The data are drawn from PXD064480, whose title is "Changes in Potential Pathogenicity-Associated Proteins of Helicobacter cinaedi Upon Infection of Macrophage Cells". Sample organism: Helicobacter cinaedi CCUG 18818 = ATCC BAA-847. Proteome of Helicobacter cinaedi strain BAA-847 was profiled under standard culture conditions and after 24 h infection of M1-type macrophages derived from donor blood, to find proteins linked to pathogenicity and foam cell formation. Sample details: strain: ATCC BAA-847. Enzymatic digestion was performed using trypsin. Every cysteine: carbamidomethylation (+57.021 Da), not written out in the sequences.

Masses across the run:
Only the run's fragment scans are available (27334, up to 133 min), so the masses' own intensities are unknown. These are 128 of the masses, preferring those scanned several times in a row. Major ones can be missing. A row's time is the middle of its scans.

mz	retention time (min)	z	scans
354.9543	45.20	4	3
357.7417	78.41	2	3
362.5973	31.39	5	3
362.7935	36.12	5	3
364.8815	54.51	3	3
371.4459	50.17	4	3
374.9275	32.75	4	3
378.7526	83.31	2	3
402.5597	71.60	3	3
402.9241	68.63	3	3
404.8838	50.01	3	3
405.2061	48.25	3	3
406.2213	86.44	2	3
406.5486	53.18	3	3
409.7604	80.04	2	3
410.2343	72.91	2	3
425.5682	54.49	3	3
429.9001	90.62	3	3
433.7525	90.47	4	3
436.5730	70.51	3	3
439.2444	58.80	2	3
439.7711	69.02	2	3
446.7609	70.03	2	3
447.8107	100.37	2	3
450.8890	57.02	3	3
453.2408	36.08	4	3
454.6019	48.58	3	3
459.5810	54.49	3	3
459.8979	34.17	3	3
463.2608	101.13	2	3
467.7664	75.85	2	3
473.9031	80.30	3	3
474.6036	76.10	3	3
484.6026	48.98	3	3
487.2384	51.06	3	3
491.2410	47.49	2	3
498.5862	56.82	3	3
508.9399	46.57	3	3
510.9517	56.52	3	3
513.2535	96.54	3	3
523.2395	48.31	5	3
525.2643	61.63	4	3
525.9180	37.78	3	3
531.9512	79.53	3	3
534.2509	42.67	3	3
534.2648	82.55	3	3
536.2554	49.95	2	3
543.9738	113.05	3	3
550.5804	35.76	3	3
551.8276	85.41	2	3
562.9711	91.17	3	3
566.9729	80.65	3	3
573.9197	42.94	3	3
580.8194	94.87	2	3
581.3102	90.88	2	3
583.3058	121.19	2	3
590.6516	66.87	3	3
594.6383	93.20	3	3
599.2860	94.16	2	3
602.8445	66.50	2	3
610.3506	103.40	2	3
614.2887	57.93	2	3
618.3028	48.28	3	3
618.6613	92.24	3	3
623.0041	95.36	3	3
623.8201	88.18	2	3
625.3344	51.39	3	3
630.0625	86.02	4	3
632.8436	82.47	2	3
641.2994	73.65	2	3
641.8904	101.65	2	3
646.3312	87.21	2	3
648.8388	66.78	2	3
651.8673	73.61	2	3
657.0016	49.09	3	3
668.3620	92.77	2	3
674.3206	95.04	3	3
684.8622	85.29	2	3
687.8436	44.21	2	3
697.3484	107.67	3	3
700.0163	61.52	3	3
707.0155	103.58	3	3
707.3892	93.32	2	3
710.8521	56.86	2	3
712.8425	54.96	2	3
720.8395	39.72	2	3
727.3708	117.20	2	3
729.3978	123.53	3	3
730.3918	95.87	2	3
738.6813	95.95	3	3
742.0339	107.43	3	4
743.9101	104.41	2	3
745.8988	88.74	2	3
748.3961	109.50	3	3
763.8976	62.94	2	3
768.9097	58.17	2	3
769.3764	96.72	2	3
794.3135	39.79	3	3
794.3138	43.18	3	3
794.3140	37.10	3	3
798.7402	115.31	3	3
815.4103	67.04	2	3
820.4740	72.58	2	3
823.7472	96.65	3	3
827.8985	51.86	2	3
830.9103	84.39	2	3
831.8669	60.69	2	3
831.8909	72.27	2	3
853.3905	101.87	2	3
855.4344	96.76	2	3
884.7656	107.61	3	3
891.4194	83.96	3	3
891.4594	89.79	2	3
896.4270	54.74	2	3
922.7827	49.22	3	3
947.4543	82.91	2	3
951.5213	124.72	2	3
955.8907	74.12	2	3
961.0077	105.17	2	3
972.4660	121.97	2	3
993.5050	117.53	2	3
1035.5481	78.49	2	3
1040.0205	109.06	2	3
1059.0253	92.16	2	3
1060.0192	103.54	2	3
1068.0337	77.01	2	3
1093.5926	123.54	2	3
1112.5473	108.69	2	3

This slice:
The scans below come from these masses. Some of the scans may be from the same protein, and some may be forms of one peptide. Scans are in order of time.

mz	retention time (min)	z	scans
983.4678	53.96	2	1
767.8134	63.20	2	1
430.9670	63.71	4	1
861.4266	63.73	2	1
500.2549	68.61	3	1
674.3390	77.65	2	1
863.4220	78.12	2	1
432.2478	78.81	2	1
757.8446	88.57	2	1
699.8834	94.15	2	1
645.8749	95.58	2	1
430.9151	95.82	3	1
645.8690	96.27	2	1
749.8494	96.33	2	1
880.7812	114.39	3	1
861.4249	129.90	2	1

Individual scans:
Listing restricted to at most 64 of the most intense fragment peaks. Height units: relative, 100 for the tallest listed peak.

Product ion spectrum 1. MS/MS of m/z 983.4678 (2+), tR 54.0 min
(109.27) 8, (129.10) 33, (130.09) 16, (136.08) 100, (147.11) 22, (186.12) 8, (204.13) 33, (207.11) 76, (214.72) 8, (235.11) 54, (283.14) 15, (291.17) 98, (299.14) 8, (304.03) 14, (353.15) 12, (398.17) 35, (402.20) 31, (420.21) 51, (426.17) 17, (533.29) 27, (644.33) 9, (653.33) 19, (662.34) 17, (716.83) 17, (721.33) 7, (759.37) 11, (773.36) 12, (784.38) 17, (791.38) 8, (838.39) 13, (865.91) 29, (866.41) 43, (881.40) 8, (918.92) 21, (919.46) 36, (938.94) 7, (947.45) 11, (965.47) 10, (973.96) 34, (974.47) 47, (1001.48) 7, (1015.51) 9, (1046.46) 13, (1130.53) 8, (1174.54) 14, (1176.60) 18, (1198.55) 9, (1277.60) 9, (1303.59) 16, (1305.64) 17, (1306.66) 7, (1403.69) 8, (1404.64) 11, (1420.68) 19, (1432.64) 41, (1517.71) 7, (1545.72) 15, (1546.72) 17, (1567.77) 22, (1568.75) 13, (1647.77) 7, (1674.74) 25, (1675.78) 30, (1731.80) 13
Rank 1: AYYFDETRKEEIESGK selected as M+1, probability 0.99
From: DUF2018 family protein (HCBAA847_1099, A0AAI8QG66)
Fragment annotation:
- y(1)-H2O, 129.10
- y(1)-NH3, 130.09
- immonium Y, 136.08
- y(1), 147.11
- y(2)-H2O, 186.12
- y(2), 204.13
- a(2), 207.11
- b(2), 235.11
- y(3), 291.17
- b(3), 398.17
- y(4)-H2O, 402.20
- y(4), 420.21
- int. YFD, 426.17
- y(5), 533.29
- y(6)-H2O, 644.33
- y(11)++, 653.33
- y(6), 662.34
- b(11)++, 716.83
- b(12)++, 773.36
- y(13)++, 784.38
- y(7), 791.38
- y(14)++, 865.91
- y(14)++ iso1, 866.41
- b(14)++, 881.40
- y(8), 919.46
- y(15)-NH3++, 938.94
- y(15)++, 947.45
- p-H2O++, 973.96
- p-NH3++, 974.47
- b(8), 1046.46
- b(9), 1174.54
- b(10), 1303.59
- y(11), 1305.64
- y(12)-NH3, 1403.69
- a(11), 1404.64
- y(12), 1420.68
- b(11), 1432.64
- a(12), 1517.71
- b(12), 1545.72
- b(12) iso1, 1546.72
- y(13), 1567.77
- b(13), 1674.74

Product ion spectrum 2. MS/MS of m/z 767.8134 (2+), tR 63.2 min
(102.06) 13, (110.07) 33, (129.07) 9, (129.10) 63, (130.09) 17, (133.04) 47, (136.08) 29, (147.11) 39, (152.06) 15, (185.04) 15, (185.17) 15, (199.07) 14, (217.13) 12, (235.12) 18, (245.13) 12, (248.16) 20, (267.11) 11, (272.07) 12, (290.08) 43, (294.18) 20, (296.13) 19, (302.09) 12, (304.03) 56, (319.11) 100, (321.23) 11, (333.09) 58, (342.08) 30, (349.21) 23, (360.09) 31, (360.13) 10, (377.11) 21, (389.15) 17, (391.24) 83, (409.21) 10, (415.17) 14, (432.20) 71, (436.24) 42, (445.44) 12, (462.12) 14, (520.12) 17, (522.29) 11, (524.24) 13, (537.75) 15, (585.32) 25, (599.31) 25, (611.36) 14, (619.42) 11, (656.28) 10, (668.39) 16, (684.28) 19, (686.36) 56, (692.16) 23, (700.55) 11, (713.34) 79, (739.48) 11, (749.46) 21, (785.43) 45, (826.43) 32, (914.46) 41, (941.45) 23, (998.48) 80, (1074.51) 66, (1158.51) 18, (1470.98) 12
Rank 1: CSECGDINYSTTK, probability 0.95; else CESCGDINYSTTK, probability 0.05
From: Large ribosomal subunit protein bL33 (rpmG, A0AAI8QHN8)
Fragment annotation (best match):
- immonium E, 102.06
- y(1)-H2O, 129.10
- y(1)-NH3, 130.09
- a(1), 133.04
- immonium Y, 136.08
- y(1), 147.11
- y(2), 248.16
- int. CGD, 333.09
- y(3), 349.21
- b(3), 377.11
- y(4), 436.24
- y(5), 599.31
- y(6), 713.34
- y(7), 826.43
- y(8), 941.45
- y(9), 998.48
- y(10), 1158.51

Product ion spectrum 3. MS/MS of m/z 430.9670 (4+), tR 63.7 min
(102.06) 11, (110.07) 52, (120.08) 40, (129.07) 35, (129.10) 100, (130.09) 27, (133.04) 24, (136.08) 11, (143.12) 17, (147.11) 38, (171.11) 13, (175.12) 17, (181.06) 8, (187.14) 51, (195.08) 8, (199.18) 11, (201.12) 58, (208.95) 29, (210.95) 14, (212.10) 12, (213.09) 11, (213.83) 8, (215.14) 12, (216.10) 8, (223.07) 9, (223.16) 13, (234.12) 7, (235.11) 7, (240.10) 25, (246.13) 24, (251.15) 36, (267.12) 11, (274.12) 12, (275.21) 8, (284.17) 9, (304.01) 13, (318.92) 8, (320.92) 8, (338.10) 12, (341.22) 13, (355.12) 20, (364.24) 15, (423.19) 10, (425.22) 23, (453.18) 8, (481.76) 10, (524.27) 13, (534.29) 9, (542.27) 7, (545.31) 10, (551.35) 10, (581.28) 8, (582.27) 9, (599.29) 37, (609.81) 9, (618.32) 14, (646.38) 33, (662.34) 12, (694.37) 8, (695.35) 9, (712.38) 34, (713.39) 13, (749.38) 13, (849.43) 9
Rank 1: EQDICLLHLGSGNHK, probability 0.99
From: Uncharacterized protein (HCBAA847_1542, A0AAI8QH91)
Fragment annotation:
- a(1), 102.06
- immonium H, 110.07
- y(1)-H2O, 129.10
- y(1)-NH3, 130.09
- immonium C(cam), 133.04
- y(1), 147.11
- b(2)-H2O, 240.10
- y(2), 284.17
- b(3)-H2O, 355.12
- int. LLH, 364.24
- y(8)++, 425.22
- y(9)++, 481.76
- int. CLLH, 524.27
- y(5), 542.27
- y(6)-H2O, 581.28
- y(6)-NH3, 582.27
- y(6), 599.29
- y(11)-NH3++, 609.81
- y(11)++, 618.32
- y(7)-H2O, 694.37
- y(7)-NH3, 695.35
- y(7), 712.38
- y(8), 849.43

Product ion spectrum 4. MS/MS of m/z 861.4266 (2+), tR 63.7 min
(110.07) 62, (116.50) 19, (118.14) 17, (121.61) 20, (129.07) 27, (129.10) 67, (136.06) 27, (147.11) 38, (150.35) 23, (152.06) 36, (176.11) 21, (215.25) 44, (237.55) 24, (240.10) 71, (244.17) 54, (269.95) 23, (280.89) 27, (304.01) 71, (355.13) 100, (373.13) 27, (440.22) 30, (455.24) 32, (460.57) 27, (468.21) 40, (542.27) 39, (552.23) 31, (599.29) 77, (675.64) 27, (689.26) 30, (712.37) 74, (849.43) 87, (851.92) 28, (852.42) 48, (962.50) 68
Rank 1: EQDICLLHLGSGNHK selected as M+1, probability 0.99
From: Uncharacterized protein (HCBAA847_1542, A0AAI8QH91)
Fragment annotation:
- immonium H, 110.07
- y(1)-H2O, 129.10
- y(1), 147.11
- b(2)-H2O, 240.10
- b(3)-H2O, 355.13
- b(3), 373.13
- b(4)-H2O, 468.21
- y(5), 542.27
- y(6), 599.29
- y(7), 712.37
- y(8), 849.43
- p-H2O++, 851.92
- p-NH3++, 852.42
- y(9), 962.50

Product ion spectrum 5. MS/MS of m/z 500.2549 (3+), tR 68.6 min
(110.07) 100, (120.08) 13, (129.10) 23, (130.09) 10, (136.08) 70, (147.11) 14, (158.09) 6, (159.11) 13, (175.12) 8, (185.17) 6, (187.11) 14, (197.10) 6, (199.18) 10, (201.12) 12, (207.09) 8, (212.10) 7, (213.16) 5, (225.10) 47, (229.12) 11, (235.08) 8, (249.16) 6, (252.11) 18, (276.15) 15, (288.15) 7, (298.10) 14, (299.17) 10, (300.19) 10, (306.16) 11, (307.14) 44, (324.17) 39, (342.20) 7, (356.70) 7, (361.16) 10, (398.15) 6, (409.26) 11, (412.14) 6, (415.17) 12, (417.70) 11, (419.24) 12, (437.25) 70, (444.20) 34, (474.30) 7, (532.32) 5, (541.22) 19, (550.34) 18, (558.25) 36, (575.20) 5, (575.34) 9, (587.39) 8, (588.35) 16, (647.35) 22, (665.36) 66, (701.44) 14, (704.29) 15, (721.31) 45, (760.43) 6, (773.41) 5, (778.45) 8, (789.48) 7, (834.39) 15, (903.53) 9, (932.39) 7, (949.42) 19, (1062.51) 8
Rank 1: HSVLLDLYNHCK, probability 0.99
From: Uncharacterized protein (HCBAA847_1542, A0AAI8QH91)
Fragment annotation:
- immonium H, 110.07
- y(1)-H2O, 129.10
- y(1)-NH3, 130.09
- immonium Y, 136.08
- y(1), 147.11
- int. SV-CO, 159.11
- int. VL-CO, 185.17
- int. SV, 187.11
- a(2), 197.10
- int. LD-CO, 201.12
- b(2)-H2O, 207.09
- int. VL, 213.16
- b(2), 225.10
- int. LD, 229.12
- int. NH, 252.11
- int. HC, 298.10
- int. SVL, 300.19
- b(3)-H2O, 306.16
- y(2), 307.14
- b(3), 324.17
- int. LLD, 342.20
- y(5)++, 361.16
- a(4), 409.26
- int. NHC, 412.14
- int. YNH, 415.17
- y(6)++, 417.70
- b(4)-H2O, 419.24
- b(4), 437.25
- y(3), 444.20
- b(5)-H2O, 532.32
- y(4)-NH3, 541.22
- b(5), 550.34
- y(4), 558.25
- int. YNHC, 575.20
- b(6)-H2O, 647.35
- b(6), 665.36
- y(5)-NH3, 704.29
- y(5), 721.31
- b(7)-H2O, 760.43
- b(7), 778.45
- y(6), 834.39
- y(7)-NH3, 932.39
- y(7), 949.42
- y(8), 1062.51

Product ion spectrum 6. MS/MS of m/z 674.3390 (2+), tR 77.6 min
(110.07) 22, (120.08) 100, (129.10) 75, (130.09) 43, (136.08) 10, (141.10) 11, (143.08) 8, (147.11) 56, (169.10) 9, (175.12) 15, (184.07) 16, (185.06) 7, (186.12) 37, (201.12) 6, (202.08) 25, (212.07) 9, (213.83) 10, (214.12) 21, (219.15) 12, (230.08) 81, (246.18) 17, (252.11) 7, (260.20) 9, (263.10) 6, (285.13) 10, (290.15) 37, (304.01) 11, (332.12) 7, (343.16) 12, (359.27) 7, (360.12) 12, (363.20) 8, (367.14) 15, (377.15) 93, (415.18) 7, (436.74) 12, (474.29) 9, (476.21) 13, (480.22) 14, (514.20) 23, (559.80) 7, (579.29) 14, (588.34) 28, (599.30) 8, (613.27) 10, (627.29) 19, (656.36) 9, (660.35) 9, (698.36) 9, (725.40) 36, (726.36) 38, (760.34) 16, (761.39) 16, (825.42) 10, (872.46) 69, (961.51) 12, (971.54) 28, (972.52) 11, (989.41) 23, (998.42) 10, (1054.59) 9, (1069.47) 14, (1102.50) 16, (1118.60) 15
Rank 1: NDFVFHNDLVK, probability 0.99
From: Uncharacterized protein (HCBAA847_1542, A0AAI8QH91)
Fragment annotation:
- immonium H, 110.07
- immonium F, 120.08
- y(1)-H2O, 129.10
- y(1)-NH3, 130.09
- y(1), 147.11
- a(2), 202.08
- b(2)-H2O, 212.07
- b(2), 230.08
- y(2), 246.18
- int. HN, 252.11
- int. DF, 263.10
- int. FH, 285.13
- int. NDL, 343.16
- y(3), 359.27
- b(3)-NH3, 360.12
- int. HND, 367.14
- b(3), 377.15
- y(7)++, 436.74
- y(4), 474.29
- b(4), 476.21
- int. HNDL, 480.22
- int. FHND, 514.20
- y(9)++, 559.80
- y(5), 588.34
- y(6), 725.40
- b(6), 760.34
- y(7), 872.46
- y(8), 971.54
- b(8), 989.41
- b(9), 1102.50
- y(9), 1118.60

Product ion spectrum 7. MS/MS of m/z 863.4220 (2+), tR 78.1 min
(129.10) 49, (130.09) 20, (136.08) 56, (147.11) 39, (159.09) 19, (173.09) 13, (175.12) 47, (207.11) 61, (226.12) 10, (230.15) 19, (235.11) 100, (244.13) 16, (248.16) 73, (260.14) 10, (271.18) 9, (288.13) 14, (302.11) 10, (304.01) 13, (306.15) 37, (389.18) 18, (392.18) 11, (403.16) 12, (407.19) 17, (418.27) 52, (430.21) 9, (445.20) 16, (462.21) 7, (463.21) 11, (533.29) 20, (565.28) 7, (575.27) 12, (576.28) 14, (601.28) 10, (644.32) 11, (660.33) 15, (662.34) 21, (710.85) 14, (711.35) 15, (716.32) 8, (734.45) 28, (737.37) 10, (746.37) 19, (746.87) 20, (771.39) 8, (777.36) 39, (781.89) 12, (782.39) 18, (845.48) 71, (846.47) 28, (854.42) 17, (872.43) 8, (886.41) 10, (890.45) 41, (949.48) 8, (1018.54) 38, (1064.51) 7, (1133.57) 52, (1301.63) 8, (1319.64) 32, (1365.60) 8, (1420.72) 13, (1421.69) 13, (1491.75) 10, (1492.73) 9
Rank 1: YAATWDKLDEDGLTK, probability 0.99
From: Cytochrome c oxidase subunit III (fixP, A0AAI8QI59)
Fragment annotation:
- y(1)-H2O, 129.10
- y(1)-NH3, 130.09
- immonium Y, 136.08
- y(1), 147.11
- immonium W, 159.09
- int. AT, 173.09
- a(2), 207.11
- y(2)-H2O, 230.15
- b(2), 235.11
- int. DK, 244.13
- y(2), 248.16
- b(3)-H2O, 288.13
- int. WD, 302.11
- b(3), 306.15
- y(7)++, 389.18
- int. TWD, 403.16
- b(4), 407.19
- y(4), 418.27
- int. WDK, 430.21
- y(5), 533.29
- y(6)-H2O, 644.32
- y(11)++, 660.33
- y(6), 662.34
- y(12)++, 710.85
- y(12)++ iso1, 711.35
- y(13)-H2O++, 737.37
- y(13)++, 746.37
- y(13)++ iso1, 746.87
- y(7), 777.36
- y(14)++, 781.89
- y(14)++ iso1, 782.39
- p-H2O++, 854.42
- y(8)-H2O, 872.43
- y(8), 890.45
- b(8), 949.48
- y(9), 1018.54
- b(9), 1064.51
- y(10), 1133.57
- y(11)-H2O, 1301.63
- y(11), 1319.64
- b(12), 1365.60

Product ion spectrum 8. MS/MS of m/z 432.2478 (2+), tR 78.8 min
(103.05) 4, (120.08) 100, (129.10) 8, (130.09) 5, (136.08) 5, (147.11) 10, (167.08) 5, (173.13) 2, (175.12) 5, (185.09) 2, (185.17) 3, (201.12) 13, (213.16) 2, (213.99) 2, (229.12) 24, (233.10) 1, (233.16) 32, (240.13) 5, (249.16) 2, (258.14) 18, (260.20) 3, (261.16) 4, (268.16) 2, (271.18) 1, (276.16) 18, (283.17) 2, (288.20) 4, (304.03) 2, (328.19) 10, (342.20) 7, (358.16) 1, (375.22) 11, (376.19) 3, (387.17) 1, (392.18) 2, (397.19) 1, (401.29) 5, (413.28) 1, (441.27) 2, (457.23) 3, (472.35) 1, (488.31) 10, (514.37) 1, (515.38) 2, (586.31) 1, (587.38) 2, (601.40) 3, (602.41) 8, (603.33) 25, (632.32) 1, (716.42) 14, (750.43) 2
Rank 1: FLDLVEK, probability 0.99
From: Lipoprotein (HCBAA847_1571, A0AAI8QGM1)
Fragment annotation:
- immonium F, 120.08
- y(1)-H2O, 129.10
- y(1)-NH3, 130.09
- y(1), 147.11
- int. LV-CO, 185.17
- int. LD-CO, 201.12
- int. LV, 213.16
- int. LD, 229.12
- a(2), 233.16
- y(2)-H2O, 258.14
- b(2), 261.16
- y(2), 276.16
- int. DLV, 328.19
- int. LDL, 342.20
- y(3), 375.22
- b(3), 376.19
- int. LDLV, 441.27
- int. DLVE, 457.23
- y(4), 488.31
- y(5)-NH3, 586.31
- y(5), 603.33
- y(6), 716.42

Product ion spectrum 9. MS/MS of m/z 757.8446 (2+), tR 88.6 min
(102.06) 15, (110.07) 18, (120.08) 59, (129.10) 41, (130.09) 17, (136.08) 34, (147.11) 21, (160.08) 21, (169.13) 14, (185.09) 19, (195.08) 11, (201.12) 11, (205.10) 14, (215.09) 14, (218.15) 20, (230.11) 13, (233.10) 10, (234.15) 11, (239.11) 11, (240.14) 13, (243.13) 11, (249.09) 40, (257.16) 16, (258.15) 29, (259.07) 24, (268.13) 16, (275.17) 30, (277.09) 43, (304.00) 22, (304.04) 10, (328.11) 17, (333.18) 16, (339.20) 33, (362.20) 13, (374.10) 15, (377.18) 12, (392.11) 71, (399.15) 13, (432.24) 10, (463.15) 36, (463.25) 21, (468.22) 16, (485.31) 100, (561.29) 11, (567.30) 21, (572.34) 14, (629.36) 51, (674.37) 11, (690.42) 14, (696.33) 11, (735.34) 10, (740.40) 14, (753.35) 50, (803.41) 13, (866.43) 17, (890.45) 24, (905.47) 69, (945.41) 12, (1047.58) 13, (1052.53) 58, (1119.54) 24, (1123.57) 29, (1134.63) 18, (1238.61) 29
Rank 1: M(+15.99)EDAFFEGSPLQK, probability 0.99
From: DUF2018 family protein (HCBAA847_1099, A0AAI8QG66)
Fragment annotation:
- immonium E, 102.06
- immonium F, 120.08
- y(1)-H2O, 129.10
- y(1)-NH3, 130.09
- y(1), 147.11
- int. SP, 185.09
- a(2), 249.09
- y(2)-H2O, 257.16
- y(2)-NH3, 258.15
- b(2)-H2O, 259.07
- y(2), 275.17
- b(2), 277.09
- b(3)-CH4SO, 328.11
- int. PLQ, 339.20
- b(3)-H2O, 374.10
- b(3), 392.11
- b(4)-CH4SO, 399.15
- b(4), 463.15
- y(4), 485.31
- y(5), 572.34
- y(6), 629.36
- y(7)-H2O, 740.40
- y(8), 905.47
- y(10), 1123.57
- y(11), 1238.61
Another precursor seems to contribute: HTSAAVEGLEGVTQSELEVDAK/3 at m/z 757.38, with y(2) 218.15, b(2) 239.11, y(3) 333.18, y(4) 432.24, b(5) 468.22, y(5) 561.29, y(6) 674.37, b(7) 696.33, b(8) 753.35, y(7) 803.41, y(8) 890.45

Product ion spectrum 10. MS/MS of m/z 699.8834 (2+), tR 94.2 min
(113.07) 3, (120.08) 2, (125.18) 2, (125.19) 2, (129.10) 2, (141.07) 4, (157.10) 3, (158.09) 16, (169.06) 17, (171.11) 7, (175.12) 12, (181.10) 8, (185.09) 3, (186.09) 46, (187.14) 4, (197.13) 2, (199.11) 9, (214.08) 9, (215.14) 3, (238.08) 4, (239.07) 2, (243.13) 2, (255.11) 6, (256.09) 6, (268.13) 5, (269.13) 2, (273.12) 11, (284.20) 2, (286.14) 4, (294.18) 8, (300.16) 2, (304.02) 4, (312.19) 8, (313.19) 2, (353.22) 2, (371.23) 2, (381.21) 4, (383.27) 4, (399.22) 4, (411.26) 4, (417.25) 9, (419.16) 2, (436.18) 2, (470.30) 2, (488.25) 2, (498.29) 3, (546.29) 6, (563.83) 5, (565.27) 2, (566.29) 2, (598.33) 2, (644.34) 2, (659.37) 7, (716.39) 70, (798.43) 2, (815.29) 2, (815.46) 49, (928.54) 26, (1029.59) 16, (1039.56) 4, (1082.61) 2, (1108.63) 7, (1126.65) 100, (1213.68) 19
Rank 1: NASPTLVGLELER, probability 0.99
From: DUF2018 family protein (HCBAA847_1099, A0AAI8QG66)
Fragment annotation:
- int. VG-CO, 129.10
- int. VG, 157.10
- a(2), 158.09
- b(2)-NH3, 169.06
- int. GL, 171.11
- y(1), 175.12
- int. PT-H2O, 181.10
- int. SP, 185.09
- b(2), 186.09
- int. TL-CO, 187.14
- int. TL-H2O, 197.13
- int. PT, 199.11
- int. TL, 215.14
- int. LE, 243.13
- b(3)-H2O, 255.11
- b(3)-NH3, 256.09
- int. SPT-H2O, 268.13
- b(3), 273.12
- int. SPT, 286.14
- int. PTL-H2O, 294.18
- int. GLE, 300.16
- int. PTL, 312.19
- int. TLVG, 371.23
- int. LVGL, 383.27
- int. SPTL, 399.22
- int. PTLV, 411.26
- y(3), 417.25
- y(4), 546.29
- y(10)++, 563.83
- y(5), 659.37
- y(6), 716.39
- y(7)-NH3, 798.43
- y(7), 815.46
- y(8), 928.54
- y(9), 1029.59
- y(10)-H2O, 1108.63
- y(10), 1126.65
- y(11), 1213.68

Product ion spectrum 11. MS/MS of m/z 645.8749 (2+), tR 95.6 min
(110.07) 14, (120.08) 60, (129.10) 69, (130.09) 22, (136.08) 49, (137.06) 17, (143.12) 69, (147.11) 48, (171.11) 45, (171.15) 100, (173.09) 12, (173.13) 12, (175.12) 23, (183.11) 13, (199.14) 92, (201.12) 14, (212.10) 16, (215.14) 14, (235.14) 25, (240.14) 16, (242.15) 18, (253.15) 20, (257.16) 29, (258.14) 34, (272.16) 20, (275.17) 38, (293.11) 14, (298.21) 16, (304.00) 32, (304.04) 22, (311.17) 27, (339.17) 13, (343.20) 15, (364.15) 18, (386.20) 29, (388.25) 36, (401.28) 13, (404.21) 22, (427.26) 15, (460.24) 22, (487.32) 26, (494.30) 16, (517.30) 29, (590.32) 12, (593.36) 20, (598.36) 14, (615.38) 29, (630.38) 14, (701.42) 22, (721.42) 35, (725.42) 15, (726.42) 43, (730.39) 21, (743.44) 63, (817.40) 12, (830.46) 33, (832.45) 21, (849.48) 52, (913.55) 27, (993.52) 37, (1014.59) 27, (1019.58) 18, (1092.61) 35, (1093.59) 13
Rank 1: VVVYEALLEQK, probability 0.90
From: DUF2018 family protein (HCBAA847_1099, A0AAI8QG66)
Fragment annotation:
- y(1)-H2O, 129.10
- y(1)-NH3, 130.09
- immonium Y, 136.08
- y(1), 147.11
- a(2), 171.15
- b(2), 199.14
- y(2)-H2O, 257.16
- y(2)-NH3, 258.14
- y(2), 275.17
- b(3), 298.21
- int. YEA, 364.15
- y(3)-H2O, 386.20
- y(3), 404.21
- int. EALL, 427.26
- y(4), 517.30
- b(5), 590.32
- y(5), 630.38
- y(6), 701.42
- y(7), 830.46
- y(8), 993.52

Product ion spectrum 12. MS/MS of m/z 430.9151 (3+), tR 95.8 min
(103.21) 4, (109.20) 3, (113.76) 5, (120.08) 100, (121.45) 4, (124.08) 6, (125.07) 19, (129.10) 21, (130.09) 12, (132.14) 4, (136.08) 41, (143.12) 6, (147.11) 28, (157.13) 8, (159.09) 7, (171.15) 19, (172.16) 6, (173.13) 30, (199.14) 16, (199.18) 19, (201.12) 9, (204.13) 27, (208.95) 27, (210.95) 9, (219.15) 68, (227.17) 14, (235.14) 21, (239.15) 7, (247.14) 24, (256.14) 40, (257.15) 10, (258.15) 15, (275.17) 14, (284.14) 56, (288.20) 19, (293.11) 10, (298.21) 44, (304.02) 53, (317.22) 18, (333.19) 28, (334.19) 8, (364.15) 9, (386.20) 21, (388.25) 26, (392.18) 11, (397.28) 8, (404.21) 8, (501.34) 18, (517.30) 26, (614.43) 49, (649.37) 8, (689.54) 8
Same neutral mass as scan 11, at another charge and at about the same time. Recurring here: that scan's b(2), b(3), y(1), y(2), y(3) and y(4).
Rank 1: VVVYEALLEQK, probability 0.99
From: DUF2018 family protein (HCBAA847_1099, A0AAI8QG66)
Fragment annotation:
- y(1)-H2O, 129.10
- y(1)-NH3, 130.09
- immonium Y, 136.08
- y(1), 147.11
- a(2), 171.15
- b(2), 199.14
- y(2)-NH3, 258.15
- y(2), 275.17
- b(3), 298.21
- int. YEA, 364.15
- y(3)-H2O, 386.20
- int. VYE, 392.18
- y(3), 404.21
- y(4), 517.30
Another precursor seems to contribute: FVIIAIGK/2 at m/z 430.78, with y(2) 204.13, b(2) 247.14, y(3) 317.22, y(4) 388.25, y(5) 501.34, y(6) 614.43

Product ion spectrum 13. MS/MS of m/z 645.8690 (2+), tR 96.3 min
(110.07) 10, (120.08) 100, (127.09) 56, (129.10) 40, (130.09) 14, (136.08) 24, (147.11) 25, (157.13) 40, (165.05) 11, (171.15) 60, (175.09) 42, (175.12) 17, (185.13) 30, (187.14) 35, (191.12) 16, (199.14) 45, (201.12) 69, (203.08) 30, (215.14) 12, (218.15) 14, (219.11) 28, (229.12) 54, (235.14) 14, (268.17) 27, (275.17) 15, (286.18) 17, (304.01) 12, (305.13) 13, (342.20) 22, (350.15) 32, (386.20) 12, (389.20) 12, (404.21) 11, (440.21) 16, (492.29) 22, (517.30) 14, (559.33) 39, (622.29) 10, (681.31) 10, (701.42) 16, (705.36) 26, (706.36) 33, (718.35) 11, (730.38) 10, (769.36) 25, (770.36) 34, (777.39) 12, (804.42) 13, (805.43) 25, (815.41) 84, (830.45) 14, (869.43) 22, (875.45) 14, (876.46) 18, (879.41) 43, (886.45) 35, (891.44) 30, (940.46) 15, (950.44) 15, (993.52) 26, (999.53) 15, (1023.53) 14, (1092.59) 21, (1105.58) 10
The same neutral mass as scan 12, in a different charge state and at about the same time. Recurring here: scan 12's b(2), y(1), y(2), y(3) and y(4).
Rank 1: VVVYEALLEQK, probability 0.99
From: DUF2018 family protein (HCBAA847_1099, A0AAI8QG66)
Fragment annotation:
- y(1)-H2O, 129.10
- y(1)-NH3, 130.09
- immonium Y, 136.08
- y(1), 147.11
- a(2), 171.15
- b(2), 199.14
- y(2), 275.17
- y(6)-H2O++, 342.20
- y(3)-H2O, 386.20
- y(3), 404.21
- y(4), 517.30
- y(6), 701.42
- y(7), 830.45
- y(8), 993.52
- y(9), 1092.59
Another precursor seems to contribute: ALTINSMPMIAK/2 at m/z 645.35, with b(2) 185.13, y(2) 218.15, b(3) 286.18, y(5) 559.33, y(7) 777.39, y(8) 891.44, y(10) 1105.58

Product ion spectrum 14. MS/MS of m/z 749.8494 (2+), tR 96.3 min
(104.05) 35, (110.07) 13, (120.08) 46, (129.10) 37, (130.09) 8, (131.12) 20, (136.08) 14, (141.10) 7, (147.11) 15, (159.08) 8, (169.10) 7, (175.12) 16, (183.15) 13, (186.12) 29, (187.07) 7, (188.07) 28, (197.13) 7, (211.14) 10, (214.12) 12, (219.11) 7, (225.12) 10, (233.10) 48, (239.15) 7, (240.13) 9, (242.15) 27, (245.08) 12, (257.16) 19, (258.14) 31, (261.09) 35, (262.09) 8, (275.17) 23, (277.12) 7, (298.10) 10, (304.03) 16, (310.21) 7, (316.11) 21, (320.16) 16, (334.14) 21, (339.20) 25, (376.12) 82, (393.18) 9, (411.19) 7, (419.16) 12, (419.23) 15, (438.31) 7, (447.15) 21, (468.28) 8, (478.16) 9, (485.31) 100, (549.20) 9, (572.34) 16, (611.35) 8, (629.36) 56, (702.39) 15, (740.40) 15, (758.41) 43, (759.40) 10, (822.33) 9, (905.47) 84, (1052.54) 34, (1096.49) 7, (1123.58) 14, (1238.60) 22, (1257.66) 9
Compared with scan 9, the neutral mass is about 15.99 Da lighter. Shared peaks include scan 9's y(1), y(2), y(4), y(5), y(6), y(8), y(10) and y(11). Shifted by that mass: that scan's b(2) to 261.09, b(3) to 376.12, b(4) to 447.15.
Rank 1: MEDAFFEGSPLQK, probability 0.99
From: DUF2018 family protein (HCBAA847_1099, A0AAI8QG66)
Fragment annotation:
- immonium M, 104.05
- immonium F, 120.08
- y(1)-H2O, 129.10
- y(1)-NH3, 130.09
- y(1), 147.11
- int. DA-CO, 159.08
- int. PL-CO, 183.15
- int. DA, 187.07
- int. PL, 211.14
- int. AF, 219.11
- a(2), 233.10
- int. LQ, 242.15
- int. ED, 245.08
- y(2)-H2O, 257.16
- y(2)-NH3, 258.14
- b(2), 261.09
- y(2), 275.17
- int. FE, 277.12
- int. EDA-H2O, 298.10
- int. EDA, 316.11
- int. DAF, 334.14
- int. PLQ, 339.20
- b(3), 376.12
- a(4), 419.16
- b(4), 447.15
- y(4)-NH3, 468.28
- y(4), 485.31
- y(5), 572.34
- y(6)-H2O, 611.35
- y(6), 629.36
- y(7)-H2O, 740.40
- y(7), 758.41
- y(8), 905.47
- y(9), 1052.54
- y(10), 1123.58
- y(11), 1238.60

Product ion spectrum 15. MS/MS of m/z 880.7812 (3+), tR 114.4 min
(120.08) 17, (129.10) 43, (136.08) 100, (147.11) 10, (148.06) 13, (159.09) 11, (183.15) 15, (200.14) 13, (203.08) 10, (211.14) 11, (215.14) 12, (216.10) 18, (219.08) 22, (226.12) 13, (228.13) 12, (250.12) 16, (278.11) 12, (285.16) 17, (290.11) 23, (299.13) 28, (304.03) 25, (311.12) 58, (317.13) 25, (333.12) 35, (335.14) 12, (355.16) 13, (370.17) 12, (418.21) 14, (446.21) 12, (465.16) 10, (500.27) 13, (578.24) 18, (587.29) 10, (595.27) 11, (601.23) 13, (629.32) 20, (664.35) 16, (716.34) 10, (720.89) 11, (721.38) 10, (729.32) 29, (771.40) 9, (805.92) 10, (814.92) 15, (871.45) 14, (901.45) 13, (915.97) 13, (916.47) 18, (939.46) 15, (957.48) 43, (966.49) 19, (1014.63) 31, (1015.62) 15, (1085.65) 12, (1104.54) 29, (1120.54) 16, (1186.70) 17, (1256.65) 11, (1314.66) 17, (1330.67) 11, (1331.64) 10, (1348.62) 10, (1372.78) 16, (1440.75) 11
Rank 1: KEEIESGKQNLAITSMATILGNYE selected as M+1, probability 0.99
From: DUF2018 family protein (HCBAA847_1099, A0AAI8QG66)
Fragment annotation:
- immonium Y, 136.08
- y(1), 148.06
- int. SMA, 290.11
- y(2), 311.12
- int. GNY, 335.14
- y(4)-NH3, 465.16
- b(4), 500.27
- y(5)-NH3, 578.24
- y(5), 595.27
- b(5), 629.32
- b(12)++, 664.35
- b(6), 716.34
- b(13)++, 720.89
- b(14)++, 771.40
- b(15)-H2O++, 805.92
- b(15)++, 814.92
- b(16)-H2O++, 871.45
- b(8), 901.45
- b(17)++, 915.97
- b(17)++ iso1, 916.47
- b(18)-H2O++, 957.48
- b(18)++, 966.49
- b(11), 1256.65
- b(13), 1440.75

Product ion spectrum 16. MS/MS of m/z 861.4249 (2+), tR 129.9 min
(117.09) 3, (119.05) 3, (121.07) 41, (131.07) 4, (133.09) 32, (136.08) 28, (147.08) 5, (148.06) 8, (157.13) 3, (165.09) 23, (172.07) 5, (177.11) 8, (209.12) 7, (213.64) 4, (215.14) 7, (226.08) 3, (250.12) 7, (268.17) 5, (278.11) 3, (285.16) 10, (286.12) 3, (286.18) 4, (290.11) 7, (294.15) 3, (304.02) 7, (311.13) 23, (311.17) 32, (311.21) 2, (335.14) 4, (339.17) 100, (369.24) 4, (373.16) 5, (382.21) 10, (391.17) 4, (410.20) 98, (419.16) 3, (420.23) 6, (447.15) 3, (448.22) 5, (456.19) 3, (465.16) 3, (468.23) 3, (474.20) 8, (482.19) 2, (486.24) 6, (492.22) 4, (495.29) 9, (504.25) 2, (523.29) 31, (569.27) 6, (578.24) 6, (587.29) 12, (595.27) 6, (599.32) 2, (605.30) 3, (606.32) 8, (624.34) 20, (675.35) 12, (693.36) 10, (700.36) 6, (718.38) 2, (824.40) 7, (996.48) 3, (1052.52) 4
Rank 1: (-17.03)-QNLAITSMATILGNYE, probability 0.99
From: DUF2018 family protein (HCBAA847_1099, A0AAI8QG66)
Fragment annotation:
- immonium Y, 136.08
- y(1), 148.06
- int. GN, 172.07
- int. IT, 215.14
- b(2), 226.08
- int. NY-CO, 250.12
- int. AIT-H2O, 268.17
- int. NY, 278.11
- int. LGN, 285.16
- int. AIT, 286.18
- y(2), 311.13
- a(3), 311.17
- int. GNY, 335.14
- b(3), 339.17
- a(4), 382.21
- int. TSMA, 391.17
- b(4), 410.20
- y(4)-NH3, 465.16
- y(4), 482.19
- a(5), 495.29
- b(5), 523.29
- y(5)-NH3, 578.24
- y(5), 595.27
- b(6)-H2O, 606.32
- b(6), 624.34
- b(7)-H2O, 693.36
- b(8)-H2O, 824.40
- b(10)-H2O, 996.48

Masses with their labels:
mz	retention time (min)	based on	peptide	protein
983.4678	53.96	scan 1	AYYFDETRKEEIESGK selected as M+1	DUF2018 family protein (A0AAI8QG66)
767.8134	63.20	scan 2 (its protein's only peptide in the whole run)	CSECGDINYSTTK	rpmG (rests on one peptide)
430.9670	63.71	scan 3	EQDICLLHLGSGNHK	Uncharacterized protein (A0AAI8QH91)
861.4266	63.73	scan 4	EQDICLLHLGSGNHK selected as M+1	Uncharacterized protein (A0AAI8QH91)
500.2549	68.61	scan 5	HSVLLDLYNHCK	Uncharacterized protein (A0AAI8QH91)
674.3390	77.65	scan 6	NDFVFHNDLVK	Uncharacterized protein (A0AAI8QH91)
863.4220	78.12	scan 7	YAATWDKLDEDGLTK	fixP
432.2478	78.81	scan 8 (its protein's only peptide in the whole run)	FLDLVEK	Lipoprotein (A0AAI8QGM1) (rests on one peptide)
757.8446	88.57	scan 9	M(+15.99)EDAFFEGSPLQK	DUF2018 family protein (A0AAI8QG66)
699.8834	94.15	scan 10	NASPTLVGLELER	DUF2018 family protein (A0AAI8QG66)
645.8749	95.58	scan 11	VVVYEALLEQK	DUF2018 family protein (A0AAI8QG66)
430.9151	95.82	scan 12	VVVYEALLEQK	DUF2018 family protein (A0AAI8QG66)
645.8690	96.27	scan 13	VVVYEALLEQK	DUF2018 family protein (A0AAI8QG66)
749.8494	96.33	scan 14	MEDAFFEGSPLQK	DUF2018 family protein (A0AAI8QG66)
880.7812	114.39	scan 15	KEEIESGKQNLAITSMATILGNYE selected as M+1	DUF2018 family protein (A0AAI8QG66)
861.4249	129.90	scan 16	(-17.03)-QNLAITSMATILGNYE	DUF2018 family protein (A0AAI8QG66)

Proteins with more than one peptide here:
- Scans 1, 9, 10, 11, 12, 13, 14, 15 and 16: 6 peptides of DUF2018 family protein (HCBAA847_1099, A0AAI8QG66). These scans cover residues 1-13, 20-32, 37-47 and 57-88 of its 88 residues.
- Scans 3, 4, 5 and 6: 3 peptides of Uncharacterized protein (HCBAA847_1542, A0AAI8QH91). These scans cover residues 9-20, 23-33 and 62-76 of its 260 residues.